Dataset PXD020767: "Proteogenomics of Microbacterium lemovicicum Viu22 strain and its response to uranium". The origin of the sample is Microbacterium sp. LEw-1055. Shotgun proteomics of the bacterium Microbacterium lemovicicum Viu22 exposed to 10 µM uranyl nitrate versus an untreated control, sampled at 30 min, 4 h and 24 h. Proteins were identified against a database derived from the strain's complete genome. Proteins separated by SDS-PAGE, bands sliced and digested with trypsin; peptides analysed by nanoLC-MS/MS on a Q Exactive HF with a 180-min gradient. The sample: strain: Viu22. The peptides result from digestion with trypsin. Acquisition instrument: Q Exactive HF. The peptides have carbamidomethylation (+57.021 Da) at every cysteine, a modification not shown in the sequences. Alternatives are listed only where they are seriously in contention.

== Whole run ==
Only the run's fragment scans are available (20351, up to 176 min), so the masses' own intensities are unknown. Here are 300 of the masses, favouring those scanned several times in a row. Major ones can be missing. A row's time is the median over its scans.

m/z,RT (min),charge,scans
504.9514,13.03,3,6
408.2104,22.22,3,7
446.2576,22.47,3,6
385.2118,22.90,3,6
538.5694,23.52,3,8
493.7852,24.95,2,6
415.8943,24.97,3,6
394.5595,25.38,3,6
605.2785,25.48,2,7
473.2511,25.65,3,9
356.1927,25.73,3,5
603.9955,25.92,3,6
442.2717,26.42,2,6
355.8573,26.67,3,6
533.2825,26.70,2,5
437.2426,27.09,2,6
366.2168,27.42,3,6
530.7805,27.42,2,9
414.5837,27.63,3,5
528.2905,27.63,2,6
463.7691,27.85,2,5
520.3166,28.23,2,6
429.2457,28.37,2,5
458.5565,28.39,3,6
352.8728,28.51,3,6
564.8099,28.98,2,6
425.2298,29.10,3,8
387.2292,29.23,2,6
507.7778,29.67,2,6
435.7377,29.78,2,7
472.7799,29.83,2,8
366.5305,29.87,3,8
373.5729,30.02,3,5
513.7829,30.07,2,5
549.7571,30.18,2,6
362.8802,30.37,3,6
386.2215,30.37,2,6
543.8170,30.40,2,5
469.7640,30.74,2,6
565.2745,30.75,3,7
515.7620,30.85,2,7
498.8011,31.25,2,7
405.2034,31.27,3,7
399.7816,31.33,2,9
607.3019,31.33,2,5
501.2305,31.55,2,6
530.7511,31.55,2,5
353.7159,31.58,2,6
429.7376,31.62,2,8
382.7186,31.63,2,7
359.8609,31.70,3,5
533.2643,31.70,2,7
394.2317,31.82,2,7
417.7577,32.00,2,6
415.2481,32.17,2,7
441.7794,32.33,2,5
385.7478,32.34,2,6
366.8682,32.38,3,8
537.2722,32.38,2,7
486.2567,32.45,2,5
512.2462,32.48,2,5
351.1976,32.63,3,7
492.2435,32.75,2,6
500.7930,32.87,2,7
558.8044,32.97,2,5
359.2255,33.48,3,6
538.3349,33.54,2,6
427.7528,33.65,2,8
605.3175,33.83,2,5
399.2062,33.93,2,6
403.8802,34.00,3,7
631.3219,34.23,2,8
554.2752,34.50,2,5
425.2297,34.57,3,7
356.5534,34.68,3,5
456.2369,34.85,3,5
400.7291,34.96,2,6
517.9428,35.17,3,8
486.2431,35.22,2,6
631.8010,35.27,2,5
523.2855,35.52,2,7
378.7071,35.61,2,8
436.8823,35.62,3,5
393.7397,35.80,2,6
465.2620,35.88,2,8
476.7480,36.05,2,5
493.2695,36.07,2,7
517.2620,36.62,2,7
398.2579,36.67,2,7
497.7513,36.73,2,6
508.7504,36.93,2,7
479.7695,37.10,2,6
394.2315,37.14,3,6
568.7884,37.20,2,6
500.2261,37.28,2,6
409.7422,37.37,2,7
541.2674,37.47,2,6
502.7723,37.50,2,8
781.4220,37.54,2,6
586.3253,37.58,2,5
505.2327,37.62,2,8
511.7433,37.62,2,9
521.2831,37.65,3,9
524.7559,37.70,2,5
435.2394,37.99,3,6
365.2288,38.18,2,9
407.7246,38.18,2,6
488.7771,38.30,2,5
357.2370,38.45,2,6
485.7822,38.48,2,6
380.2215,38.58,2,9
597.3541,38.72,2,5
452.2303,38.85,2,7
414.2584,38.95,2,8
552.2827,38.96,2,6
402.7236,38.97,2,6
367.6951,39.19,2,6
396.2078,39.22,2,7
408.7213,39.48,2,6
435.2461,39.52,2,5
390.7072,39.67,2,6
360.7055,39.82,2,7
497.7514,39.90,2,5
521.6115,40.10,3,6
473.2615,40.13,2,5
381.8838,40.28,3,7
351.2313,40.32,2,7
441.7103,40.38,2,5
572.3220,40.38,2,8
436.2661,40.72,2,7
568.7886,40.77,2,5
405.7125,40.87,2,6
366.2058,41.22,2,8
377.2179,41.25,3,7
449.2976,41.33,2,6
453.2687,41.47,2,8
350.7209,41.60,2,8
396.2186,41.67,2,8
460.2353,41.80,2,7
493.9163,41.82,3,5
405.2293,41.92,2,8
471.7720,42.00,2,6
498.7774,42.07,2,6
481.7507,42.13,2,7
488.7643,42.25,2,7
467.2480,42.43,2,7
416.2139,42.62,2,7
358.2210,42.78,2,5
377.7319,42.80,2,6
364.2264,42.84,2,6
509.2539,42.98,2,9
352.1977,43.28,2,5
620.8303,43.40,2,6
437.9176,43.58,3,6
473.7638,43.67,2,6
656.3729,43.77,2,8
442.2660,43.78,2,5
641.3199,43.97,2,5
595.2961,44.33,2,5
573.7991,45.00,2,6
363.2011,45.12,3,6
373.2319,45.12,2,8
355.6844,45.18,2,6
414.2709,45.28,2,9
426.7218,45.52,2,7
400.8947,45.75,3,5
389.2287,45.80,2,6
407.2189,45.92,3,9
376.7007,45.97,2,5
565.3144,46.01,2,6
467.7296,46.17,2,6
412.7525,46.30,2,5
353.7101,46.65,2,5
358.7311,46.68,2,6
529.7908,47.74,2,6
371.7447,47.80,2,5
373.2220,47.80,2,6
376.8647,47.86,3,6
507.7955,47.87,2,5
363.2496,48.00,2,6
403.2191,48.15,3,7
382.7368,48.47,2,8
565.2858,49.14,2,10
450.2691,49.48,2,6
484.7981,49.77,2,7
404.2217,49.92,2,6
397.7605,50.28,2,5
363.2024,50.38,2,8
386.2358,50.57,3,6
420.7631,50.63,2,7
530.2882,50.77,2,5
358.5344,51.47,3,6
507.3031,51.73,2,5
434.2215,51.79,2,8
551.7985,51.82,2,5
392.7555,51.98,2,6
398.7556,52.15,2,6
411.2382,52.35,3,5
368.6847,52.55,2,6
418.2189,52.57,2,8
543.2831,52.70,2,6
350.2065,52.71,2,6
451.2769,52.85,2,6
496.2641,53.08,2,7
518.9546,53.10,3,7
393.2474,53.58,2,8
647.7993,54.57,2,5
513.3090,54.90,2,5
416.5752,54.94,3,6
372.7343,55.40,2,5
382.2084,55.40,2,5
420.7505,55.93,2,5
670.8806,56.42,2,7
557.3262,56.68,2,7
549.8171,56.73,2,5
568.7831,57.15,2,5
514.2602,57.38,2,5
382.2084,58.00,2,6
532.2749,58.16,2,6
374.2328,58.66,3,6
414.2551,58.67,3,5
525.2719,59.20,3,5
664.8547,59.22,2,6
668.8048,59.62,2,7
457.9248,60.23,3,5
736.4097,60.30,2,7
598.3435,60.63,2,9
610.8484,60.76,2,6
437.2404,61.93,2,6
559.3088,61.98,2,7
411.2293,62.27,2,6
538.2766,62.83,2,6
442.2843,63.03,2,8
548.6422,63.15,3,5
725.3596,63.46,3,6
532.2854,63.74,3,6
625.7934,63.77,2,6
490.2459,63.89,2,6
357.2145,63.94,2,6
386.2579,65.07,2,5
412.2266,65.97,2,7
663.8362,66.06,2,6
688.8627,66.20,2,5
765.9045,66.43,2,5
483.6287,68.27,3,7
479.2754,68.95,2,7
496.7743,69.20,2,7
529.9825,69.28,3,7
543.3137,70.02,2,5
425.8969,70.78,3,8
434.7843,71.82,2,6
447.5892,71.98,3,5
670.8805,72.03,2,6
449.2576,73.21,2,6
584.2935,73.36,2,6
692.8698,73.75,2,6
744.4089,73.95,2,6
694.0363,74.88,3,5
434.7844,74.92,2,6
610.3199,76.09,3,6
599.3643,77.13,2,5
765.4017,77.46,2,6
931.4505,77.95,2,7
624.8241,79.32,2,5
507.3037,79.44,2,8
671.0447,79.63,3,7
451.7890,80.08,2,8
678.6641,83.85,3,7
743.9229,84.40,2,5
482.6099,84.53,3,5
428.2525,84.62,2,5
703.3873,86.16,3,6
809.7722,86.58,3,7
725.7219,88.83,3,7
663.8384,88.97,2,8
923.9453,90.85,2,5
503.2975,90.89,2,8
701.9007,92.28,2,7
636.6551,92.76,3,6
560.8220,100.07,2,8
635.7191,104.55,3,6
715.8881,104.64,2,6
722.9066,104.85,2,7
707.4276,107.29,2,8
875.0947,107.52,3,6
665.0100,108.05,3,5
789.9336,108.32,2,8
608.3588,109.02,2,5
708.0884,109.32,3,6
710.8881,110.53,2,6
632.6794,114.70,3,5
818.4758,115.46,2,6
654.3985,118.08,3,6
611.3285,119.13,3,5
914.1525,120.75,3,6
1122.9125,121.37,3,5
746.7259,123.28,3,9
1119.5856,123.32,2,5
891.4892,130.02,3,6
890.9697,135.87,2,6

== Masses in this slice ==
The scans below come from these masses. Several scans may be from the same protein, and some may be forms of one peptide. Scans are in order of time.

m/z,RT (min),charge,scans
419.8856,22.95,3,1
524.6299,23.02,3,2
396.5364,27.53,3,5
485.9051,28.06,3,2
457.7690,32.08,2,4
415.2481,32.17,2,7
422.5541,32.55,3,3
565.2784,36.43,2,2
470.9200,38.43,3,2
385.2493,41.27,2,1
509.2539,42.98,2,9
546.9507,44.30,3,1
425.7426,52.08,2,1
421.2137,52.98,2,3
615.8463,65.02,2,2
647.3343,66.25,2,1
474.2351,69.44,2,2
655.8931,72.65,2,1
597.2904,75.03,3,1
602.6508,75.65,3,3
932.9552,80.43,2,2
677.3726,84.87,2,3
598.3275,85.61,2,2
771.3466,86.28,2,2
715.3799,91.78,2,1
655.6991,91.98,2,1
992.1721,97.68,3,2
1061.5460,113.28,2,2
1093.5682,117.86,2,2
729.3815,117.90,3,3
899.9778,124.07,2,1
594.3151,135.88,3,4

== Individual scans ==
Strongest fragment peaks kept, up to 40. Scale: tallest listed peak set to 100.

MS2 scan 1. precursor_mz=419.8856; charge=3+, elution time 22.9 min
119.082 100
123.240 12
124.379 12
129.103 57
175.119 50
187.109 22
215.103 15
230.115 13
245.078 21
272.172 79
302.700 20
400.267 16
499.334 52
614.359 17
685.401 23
Annotated peaks: 175.119 is y1, 272.172 is y2, 400.267 is y3, 499.334 is y4, 614.359 is y5, 685.401 is y6, 230.115 is b2, 187.109 is int VD-CO, 215.103 is int VD, 245.078 is int DE
ID: TQVDEADVKPR
Match confidence: 99%

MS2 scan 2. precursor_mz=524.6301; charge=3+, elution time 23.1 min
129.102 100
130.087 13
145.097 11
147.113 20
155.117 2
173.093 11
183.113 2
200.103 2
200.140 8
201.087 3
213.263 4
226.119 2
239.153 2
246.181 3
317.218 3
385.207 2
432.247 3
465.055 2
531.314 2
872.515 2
Annotated peaks: 147.113 is y1, 246.181 is y2, 317.218 is y3, 432.247 is y4, 531.314 is y5, 872.515 is y8, 200.140 is b2, 129.102 is y1-H2O, 130.087 is y1-NH3, 183.113 is b2-NH3, 385.207 is int VVDA
ID: AKTAEAQNKVVDAVK
Match confidence: 99%

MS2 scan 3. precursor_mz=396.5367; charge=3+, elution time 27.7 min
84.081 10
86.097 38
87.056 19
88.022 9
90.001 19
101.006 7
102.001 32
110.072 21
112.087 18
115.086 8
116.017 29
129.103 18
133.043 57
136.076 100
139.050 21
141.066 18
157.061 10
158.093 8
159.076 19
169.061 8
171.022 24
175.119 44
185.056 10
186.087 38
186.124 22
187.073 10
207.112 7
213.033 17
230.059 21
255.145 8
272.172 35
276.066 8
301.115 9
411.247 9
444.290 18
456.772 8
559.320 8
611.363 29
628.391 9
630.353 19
Annotated peaks: none
ID: unknown

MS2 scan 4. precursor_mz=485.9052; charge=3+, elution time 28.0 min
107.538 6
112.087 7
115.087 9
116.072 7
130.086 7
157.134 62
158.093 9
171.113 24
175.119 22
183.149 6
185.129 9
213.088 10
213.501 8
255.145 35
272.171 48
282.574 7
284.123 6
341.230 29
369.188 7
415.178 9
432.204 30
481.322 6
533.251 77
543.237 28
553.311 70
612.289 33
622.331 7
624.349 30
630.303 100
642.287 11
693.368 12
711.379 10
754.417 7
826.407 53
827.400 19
Annotated peaks: 175.119 is y1, 272.171 is y2, 432.204 is y3, 533.251 is y4, 630.303 is y5, 185.129 is b2, 341.230 is b3, 553.311 is b5, 624.349 is b6, 711.379 is b7, 826.407 is b8, 158.093 is y1-NH3, 255.145 is y2-NH3, 415.178 is y3-NH3, 612.289 is y5-H2O, 693.368 is b7-H2O, 157.134 is a2, 213.088 is int PD, 284.123 is int PDA, 369.188 is int RPD, 112.087 is imm. R-NH3
ID: ALRPDASDPTCPR
Match confidence: 99%

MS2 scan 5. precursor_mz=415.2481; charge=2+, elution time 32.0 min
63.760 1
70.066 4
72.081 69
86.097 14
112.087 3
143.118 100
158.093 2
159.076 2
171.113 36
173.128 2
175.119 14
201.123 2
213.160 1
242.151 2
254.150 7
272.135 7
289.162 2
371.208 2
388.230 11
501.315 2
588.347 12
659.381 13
Annotated peaks: 175.119 is y1, 289.162 is y2, 388.230 is y3, 501.315 is y4, 588.347 is y5, 659.381 is y6, 171.113 is b2, 242.151 is b3, 158.093 is y1-NH3, 272.135 is y2-NH3, 371.208 is y3-NH3, 143.118 is a2, 159.076 is int AS, 173.128 is int SI-CO, 201.123 is int SI, 213.160 is int IV, 72.081 is imm. V, 86.097 is imm. L/I, 112.087 is imm. R-NH3
ID: AVASIVNR
Match confidence: 99%

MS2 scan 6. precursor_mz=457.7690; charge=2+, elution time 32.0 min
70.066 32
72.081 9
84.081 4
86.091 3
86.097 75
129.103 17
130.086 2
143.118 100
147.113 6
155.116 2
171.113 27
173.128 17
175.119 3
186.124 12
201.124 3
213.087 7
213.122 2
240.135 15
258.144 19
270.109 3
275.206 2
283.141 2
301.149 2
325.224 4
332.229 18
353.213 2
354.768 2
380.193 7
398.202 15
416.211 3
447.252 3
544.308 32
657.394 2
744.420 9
Annotated peaks: 147.113 is y1, 275.206 is y2, 332.229 is y3, 447.252 is y4, 544.308 is y5, 657.394 is y6, 744.420 is y7, 171.113 is b2, 258.144 is b3, 129.103 is y1-H2O, 130.086 is y1-NH3, 240.135 is b3-H2O, 353.213 is b4-H2O, 143.118 is a2, 173.128 is int LS-CO, 186.124 is int GK, 201.124 is int LS, 213.087 is int PD, 270.109 is int PDG, 301.149 is int DGK, 398.202 is int PDGK, 70.066 is imm. P, 84.081 is imm. K-NH3, 86.097 is imm. L/I
ID: GLSLPDGKK
Match confidence: 99%

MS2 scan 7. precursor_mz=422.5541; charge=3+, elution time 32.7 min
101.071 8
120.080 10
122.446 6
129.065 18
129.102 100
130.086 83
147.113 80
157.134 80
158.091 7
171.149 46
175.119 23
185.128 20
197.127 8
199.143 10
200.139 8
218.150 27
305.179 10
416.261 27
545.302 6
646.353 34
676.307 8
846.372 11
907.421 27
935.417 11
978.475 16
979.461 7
Annotated peaks: none
ID: none found

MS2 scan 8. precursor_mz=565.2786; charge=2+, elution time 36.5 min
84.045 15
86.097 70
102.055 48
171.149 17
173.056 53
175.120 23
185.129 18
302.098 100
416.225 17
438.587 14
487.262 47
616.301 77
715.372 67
Annotated peaks: 175.120 is y1, 416.225 is y4, 487.262 is y5, 616.301 is y6, 715.372 is y7, 173.056 is b2, 302.098 is b3, 84.045 is imm. E-H2O, 86.097 is imm. L/I, 102.055 is imm. E
ID: DGEIVEAGPSR
Match confidence: 99%

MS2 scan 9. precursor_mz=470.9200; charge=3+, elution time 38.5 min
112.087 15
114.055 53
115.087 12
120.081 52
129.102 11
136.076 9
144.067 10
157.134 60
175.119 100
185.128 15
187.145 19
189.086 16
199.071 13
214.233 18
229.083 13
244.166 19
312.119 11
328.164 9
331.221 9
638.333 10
Annotated peaks: 175.119 is y1, 331.221 is y2, 114.055 is b1, 229.083 is b2, 312.119 is b3-H2O, 112.087 is imm. R-NH3
ID: [+42.0106]-ADTLTAPRPDRR
Match confidence: 55%

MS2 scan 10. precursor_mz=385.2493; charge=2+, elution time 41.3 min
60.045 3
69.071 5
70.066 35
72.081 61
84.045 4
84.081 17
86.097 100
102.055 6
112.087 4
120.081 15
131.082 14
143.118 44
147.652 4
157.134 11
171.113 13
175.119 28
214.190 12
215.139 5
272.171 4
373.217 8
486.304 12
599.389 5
Annotated peaks: 175.119 is y1, 272.171 is y2, 373.217 is y3, 486.304 is y4, 599.389 is y5, 171.113 is b2, 143.118 is a2, 215.139 is int LT, 70.066 is imm. P, 72.081 is imm. V, 86.097 is imm. L/I, 112.087 is imm. R-NH3
ID: AVILTPR
Match confidence: 98%

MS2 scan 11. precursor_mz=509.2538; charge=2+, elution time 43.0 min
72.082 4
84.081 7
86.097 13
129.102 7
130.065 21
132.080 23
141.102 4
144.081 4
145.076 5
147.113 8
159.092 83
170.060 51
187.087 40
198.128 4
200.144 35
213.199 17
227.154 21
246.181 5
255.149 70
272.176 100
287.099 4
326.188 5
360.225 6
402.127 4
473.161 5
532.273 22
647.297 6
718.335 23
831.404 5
Annotated peaks: 147.113 is y1, 246.181 is y2, 360.225 is y3, 532.273 is y5, 647.297 is y6, 718.335 is y7, 129.102 is y1-H2O, 272.176 is a2, 287.099 is int GDN, 402.127 is int DGDN, 72.082 is imm. V, 84.081 is imm. K-NH3, 86.097 is imm. L/I, 159.092 is imm. W
ID: WIADGDNVK
Match confidence: 99%

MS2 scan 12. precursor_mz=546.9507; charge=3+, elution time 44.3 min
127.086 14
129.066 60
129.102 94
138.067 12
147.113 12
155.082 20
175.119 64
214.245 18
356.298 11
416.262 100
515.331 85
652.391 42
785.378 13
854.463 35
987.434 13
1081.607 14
Annotated peaks: 175.119 is y1, 416.262 is y4, 515.331 is y5, 652.391 is y6, 854.463 is y8, 129.066 is b2, 785.378 is b9
ID: GAADDKAGVMAHVAAVR
Match confidence: 90%

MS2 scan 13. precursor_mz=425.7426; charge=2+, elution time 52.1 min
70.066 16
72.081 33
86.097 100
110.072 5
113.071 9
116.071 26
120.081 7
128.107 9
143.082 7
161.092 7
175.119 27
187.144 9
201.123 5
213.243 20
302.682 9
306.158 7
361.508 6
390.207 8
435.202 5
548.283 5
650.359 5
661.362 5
Annotated peaks: 175.119 is y1, 390.207 is y4, 650.359 is y6, 201.123 is b2, 72.081 is imm. V, 86.097 is imm. L/I, 120.081 is imm. F
ID: VTIFGSAR
Match confidence: 90%

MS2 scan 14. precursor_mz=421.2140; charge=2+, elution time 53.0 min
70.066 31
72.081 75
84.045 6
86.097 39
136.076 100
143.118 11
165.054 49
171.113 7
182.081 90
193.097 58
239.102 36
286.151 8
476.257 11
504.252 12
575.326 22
Annotated peaks: 182.081 is y1, 239.102 is y2, 286.151 is b2, 504.252 is b4, 143.118 is int AV-CO, 171.113 is int AV, 72.081 is imm. V, 84.045 is imm. E-H2O, 136.076 is imm. Y
ID: ERFAVGY
Match confidence: 99%

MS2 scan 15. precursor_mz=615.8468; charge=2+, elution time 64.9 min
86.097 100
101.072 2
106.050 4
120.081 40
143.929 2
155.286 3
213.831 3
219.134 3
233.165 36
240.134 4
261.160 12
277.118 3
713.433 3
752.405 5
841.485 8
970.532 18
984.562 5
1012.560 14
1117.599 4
Annotated peaks: 106.050 is y1, 219.134 is y2, 713.433 is y7, 841.485 is y8, 970.532 is y9, 1117.599 is y10, 261.160 is b2, 1012.560 is b9, 233.165 is a2, 984.562 is a9, 240.134 is int PAA, 277.118 is int FE, 86.097 is imm. L/I, 101.072 is imm. Q, 120.081 is imm. F
ID: IFEQVRPAAIS
Match confidence: 99%

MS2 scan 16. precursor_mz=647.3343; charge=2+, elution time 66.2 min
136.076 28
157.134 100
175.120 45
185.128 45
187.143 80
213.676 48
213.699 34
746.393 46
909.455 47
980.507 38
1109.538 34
Annotated peaks: 175.120 is y1, 746.393 is y6, 909.455 is y7, 980.507 is y8, 1109.538 is y9, 185.128 is b2, 157.134 is a2, 136.076 is imm. Y
ID: LAEAYNCLAIR
Match confidence: 99%

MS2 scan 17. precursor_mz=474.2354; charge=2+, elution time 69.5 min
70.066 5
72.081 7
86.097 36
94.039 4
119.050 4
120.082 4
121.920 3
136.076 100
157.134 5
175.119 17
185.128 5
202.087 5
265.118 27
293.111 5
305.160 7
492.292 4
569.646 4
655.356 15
Annotated peaks: 175.119 is y1, 492.292 is y4, 655.356 is y5, 293.111 is b2, 305.160 is y2-NH3, 265.118 is a2, 86.097 is imm. L/I, 120.082 is imm. F, 136.076 is imm. Y
ID: YEYGIFR
Match confidence: 95%

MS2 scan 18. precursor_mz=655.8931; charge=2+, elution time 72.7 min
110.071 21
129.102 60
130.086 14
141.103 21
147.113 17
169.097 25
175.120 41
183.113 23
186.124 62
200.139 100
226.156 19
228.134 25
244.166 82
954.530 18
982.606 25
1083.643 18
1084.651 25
Annotated peaks: 147.113 is y1, 244.166 is y2, 982.606 is y9, 1083.643 is y10, 228.134 is b2, 954.530 is b9, 129.102 is y1-H2O, 130.086 is y1-NH3, 226.156 is y2-H2O, 200.139 is a2
ID: NLTAVLRGELPK
Match confidence: 90%

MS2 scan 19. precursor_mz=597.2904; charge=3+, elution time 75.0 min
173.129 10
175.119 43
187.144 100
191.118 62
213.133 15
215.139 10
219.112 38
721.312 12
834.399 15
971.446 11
Annotated peaks: 175.119 is y1, 721.312 is y6, 834.399 is y7, 971.446 is y8, 219.112 is b2, 191.118 is a2
ID: FAEMLAGVHLNTSEDR
Match confidence: 90%

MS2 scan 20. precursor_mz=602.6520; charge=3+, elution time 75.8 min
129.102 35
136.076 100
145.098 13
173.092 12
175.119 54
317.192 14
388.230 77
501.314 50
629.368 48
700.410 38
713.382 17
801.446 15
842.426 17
Annotated peaks: 175.119 is y1, 317.192 is y3, 388.230 is y4, 501.314 is y5, 629.368 is y6, 700.410 is y7, 713.382 is b7, 842.426 is b8, 145.098 is int TA-CO, 173.092 is int TA, 136.076 is imm. Y
ID: KAEAALEEYTAQLAAAR
Match confidence: 99%

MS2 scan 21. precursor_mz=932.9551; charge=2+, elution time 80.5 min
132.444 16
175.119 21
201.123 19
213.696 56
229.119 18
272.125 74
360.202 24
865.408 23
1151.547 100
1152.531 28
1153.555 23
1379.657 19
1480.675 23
Annotated peaks: 175.119 is y1, 360.202 is y3, 1151.547 is y10, 1379.657 is y12, 272.125 is b3, 201.123 is int DL-CO, 229.119 is int DL
ID: VGDLTDLGTQFQETGQR
Match confidence: 90%

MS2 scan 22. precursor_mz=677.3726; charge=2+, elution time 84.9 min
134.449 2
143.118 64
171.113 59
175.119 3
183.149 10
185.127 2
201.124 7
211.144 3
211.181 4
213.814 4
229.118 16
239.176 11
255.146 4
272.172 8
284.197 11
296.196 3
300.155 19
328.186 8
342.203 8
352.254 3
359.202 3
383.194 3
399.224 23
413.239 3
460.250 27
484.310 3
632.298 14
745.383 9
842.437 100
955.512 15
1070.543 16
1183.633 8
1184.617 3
Annotated peaks: 175.119 is y1, 272.172 is y2, 359.202 is y3, 460.250 is y4, 632.298 is y6, 745.383 is y7, 842.437 is y8, 955.512 is y9, 1070.543 is y10, 1183.633 is y11, 171.113 is b2, 284.197 is b3, 399.224 is b4, 255.146 is y2-NH3, 143.118 is a2, 183.149 is int LP-CO, 201.124 is int LD-CO, 211.144 is int LP, 229.118 is int LD, 328.186 is int VLD, 342.203 is int LDL, 383.194 is int PLGD
ID: AVLDLPLGDTSPR
Match confidence: 99%

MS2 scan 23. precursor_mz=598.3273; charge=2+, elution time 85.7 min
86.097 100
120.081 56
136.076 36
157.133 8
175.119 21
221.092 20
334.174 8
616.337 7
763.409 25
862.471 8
Annotated peaks: 175.119 is y1, 616.337 is y5, 763.409 is y6, 862.471 is y7, 221.092 is b2, 334.174 is b3, 86.097 is imm. L/I, 120.081 is imm. F, 136.076 is imm. Y
ID: YGLVFEQIAR
Match confidence: 99%

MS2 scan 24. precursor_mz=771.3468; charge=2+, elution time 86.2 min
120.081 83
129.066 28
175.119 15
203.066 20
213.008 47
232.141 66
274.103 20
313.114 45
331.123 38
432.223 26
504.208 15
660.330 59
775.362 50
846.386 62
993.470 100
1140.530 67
Annotated peaks: 175.119 is y1, 232.141 is y2, 432.223 is y4, 660.330 is y6, 775.362 is y7, 846.386 is y8, 993.470 is y9, 1140.530 is y10, 129.066 is b2, 331.123 is b4, 313.114 is b4-H2O, 203.066 is int SD, 274.103 is int ASD, 120.081 is imm. F
ID: GASDAFFADVEAEGR
Match confidence: 99%

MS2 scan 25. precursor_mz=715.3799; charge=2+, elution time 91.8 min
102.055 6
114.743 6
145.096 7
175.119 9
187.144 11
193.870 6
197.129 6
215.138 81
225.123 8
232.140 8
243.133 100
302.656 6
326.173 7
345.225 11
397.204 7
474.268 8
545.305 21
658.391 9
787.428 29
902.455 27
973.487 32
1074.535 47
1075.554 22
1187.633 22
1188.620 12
Annotated peaks: 175.119 is y1, 232.140 is y2, 345.225 is y3, 474.268 is y4, 545.305 is y5, 658.391 is y6, 787.428 is y7, 902.455 is y8, 973.487 is y9, 1074.535 is y10, 1187.633 is y11, 243.133 is b2, 225.123 is b2-H2O, 215.138 is a2, 102.055 is imm. E
ID: LELTADELAELGR
Match confidence: 99%

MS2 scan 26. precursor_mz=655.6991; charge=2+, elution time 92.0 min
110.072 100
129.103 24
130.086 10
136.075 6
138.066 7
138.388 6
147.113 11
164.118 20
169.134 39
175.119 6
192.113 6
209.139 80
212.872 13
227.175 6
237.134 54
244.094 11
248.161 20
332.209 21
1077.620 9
Annotated peaks: none
ID: no reliable match

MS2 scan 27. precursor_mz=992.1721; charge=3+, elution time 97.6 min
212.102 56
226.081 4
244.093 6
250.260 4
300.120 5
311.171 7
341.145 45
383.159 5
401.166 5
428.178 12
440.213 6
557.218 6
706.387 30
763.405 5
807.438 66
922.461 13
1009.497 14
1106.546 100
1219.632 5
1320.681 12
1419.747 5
Annotated peaks: 706.387 is y6, 807.438 is y7, 922.461 is y8, 1009.497 is y9, 1106.546 is y10, 1219.632 is y11, 1320.681 is y12, 1419.747 is y13, 311.171 is b3, 440.213 is b4, 212.102 is int PN, 226.081 is int NE-H2O, 244.093 is int NE, 300.120 is int PSD, 341.145 is int PNE, 401.166 is int PSDT, 428.178 is int PNES, 557.218 is int PNESE
ID: VPNESETAETVRLEVTLPSDTPFTSVR
Match confidence: 90%

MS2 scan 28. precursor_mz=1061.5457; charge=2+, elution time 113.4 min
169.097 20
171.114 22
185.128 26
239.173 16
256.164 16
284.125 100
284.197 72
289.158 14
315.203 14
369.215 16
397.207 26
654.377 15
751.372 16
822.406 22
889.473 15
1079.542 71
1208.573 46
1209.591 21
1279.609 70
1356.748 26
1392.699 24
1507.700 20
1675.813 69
Annotated peaks: 289.158 is y3, 751.372 is y7, 822.406 is y8, 1079.542 is y11, 1208.573 is y12, 1279.609 is y13, 1392.699 is y14, 1507.700 is y15, 1675.813 is y17, 171.114 is b2, 284.197 is b3, 169.097 is int PA, 284.125 is int PAD, 397.207 is int PADL
ID: LGLYPADLAEGSIAAEVYGGR
Match confidence: 99%
Likely also present: LAALGIDLPVVATPAGSYVPAK, 2+, precursor 1062.11. Ions: 185.128 is b2, 256.164 is b3, 654.377 is b7, 889.473 is y9, 1356.748 is y14

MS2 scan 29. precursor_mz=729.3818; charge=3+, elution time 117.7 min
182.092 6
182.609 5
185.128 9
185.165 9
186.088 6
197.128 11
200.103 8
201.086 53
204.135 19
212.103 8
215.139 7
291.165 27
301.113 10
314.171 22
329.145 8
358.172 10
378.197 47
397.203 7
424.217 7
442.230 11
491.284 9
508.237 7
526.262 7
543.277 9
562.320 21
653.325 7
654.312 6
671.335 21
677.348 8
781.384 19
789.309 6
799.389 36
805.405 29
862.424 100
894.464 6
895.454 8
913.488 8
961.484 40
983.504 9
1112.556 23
Annotated peaks: 204.135 is y2, 291.165 is y3, 378.197 is y4, 491.284 is y5, 562.320 is y6, 677.348 is y7, 805.405 is y9, 862.424 is y10, 961.484 is y11, 200.103 is b2, 329.145 is b3, 442.230 is b4, 543.277 is b5, 671.335 is b6, 799.389 is b7, 1112.556 is b10, 182.092 is b2-H2O, 424.217 is b4-H2O, 653.325 is b6-H2O, 654.312 is b6-NH3, 781.384 is b7-H2O, 894.464 is b8-H2O, 895.454 is b8-NH3, 185.128 is int IA, 186.088 is int GGA, 197.128 is int IT-H2O, 201.086 is int AE, 215.139 is int IT, 301.113 is int GGAD, 314.171 is int AEI, 358.172 is int TQQ
ID: QAEITQQIAEIVGGADALSSGK
Match confidence: 99%

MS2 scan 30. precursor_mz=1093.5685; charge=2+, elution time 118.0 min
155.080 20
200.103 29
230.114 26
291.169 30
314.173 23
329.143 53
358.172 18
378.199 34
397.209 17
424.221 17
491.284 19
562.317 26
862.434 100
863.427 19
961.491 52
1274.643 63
Same neutral mass as scan 29, in a different charge state and at about the same time. The peaks in common include scan 29's b2, b3, y3, y4, y5, y6, y10 and y11.
Annotated peaks: 291.169 is y3, 378.199 is y4, 491.284 is y5, 562.317 is y6, 862.434 is y10, 961.491 is y11, 1274.643 is y14, 200.103 is b2, 329.143 is b3, 424.221 is b4-H2O, 230.114 is int TQ, 314.173 is int AEI, 358.172 is int TQQ
ID: QAEITQQIAEIVGGADALSSGK
Match confidence: 90%

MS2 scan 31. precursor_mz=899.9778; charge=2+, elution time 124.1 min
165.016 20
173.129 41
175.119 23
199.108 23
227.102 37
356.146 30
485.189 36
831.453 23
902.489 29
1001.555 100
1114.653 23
Annotated peaks: 175.119 is y1, 831.453 is y7, 902.489 is y8, 1001.555 is y9, 1114.653 is y10, 173.129 is a2, 199.108 is int PE-CO, 227.102 is int PE, 356.146 is int PEE, 485.189 is int PEEE
ID: TVPEEEIVATLIEEAR
Match confidence: 90%

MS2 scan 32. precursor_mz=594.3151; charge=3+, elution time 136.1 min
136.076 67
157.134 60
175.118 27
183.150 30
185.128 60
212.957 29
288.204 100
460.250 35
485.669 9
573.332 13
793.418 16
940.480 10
Annotated peaks: 175.118 is y1, 288.204 is y2, 460.250 is y4, 573.332 is y5, 793.418 is y7, 940.480 is y8, 185.128 is b2, 157.134 is a2, 136.076 is imm. Y
ID: ALVPLSEMFGYIGDLR
Match confidence: 90%

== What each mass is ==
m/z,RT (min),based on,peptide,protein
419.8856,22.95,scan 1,TQVDEADVKPR,-
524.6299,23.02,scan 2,AKTAEAQNKVVDAVK,-
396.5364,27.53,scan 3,unlabelled,-
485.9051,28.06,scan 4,ALRPDASDPTCPR,-
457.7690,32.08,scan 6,GLSLPDGKK,-
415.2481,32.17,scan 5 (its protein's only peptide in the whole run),AVASIVNR,Solute-binding protein family 5 domain-containing protein (A0A2T7WGE3) (rests on one peptide)
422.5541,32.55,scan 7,unlabelled,-
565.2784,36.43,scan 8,DGEIVEAGPSR,-
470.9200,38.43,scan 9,[+42.0106]-ADTLTAPRPDRR (uncertain),-
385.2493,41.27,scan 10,AVILTPR,-
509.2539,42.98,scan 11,WIADGDNVK,-
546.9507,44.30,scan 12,GAADDKAGVMAHVAAVR,-
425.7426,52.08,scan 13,VTIFGSAR,-
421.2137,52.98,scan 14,ERFAVGY,-
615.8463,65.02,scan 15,IFEQVRPAAIS,-
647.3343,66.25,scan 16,LAEAYNCLAIR,-
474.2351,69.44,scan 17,YEYGIFR,"Alpha-1,4 glucan phosphorylase (A0A2T7WWS5)"
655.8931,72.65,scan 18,NLTAVLRGELPK,-
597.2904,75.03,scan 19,FAEMLAGVHLNTSEDR,-
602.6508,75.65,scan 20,KAEAALEEYTAQLAAAR,-
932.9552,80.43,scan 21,VGDLTDLGTQFQETGQR,-
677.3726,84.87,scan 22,AVLDLPLGDTSPR,-
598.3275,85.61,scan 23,YGLVFEQIAR,-
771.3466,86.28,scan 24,GASDAFFADVEAEGR,-
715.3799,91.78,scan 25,LELTADELAELGR,-
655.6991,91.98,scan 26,unlabelled,-
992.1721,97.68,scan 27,VPNESETAETVRLEVTLPSDTPFTSVR,-
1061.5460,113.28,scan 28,LGLYPADLAEGSIAAEVYGGR,-
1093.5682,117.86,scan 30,QAEITQQIAEIVGGADALSSGK,atpG
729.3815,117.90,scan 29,QAEITQQIAEIVGGADALSSGK,atpG
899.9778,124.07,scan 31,TVPEEEIVATLIEEAR,-
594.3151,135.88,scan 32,ALVPLSEMFGYIGDLR,-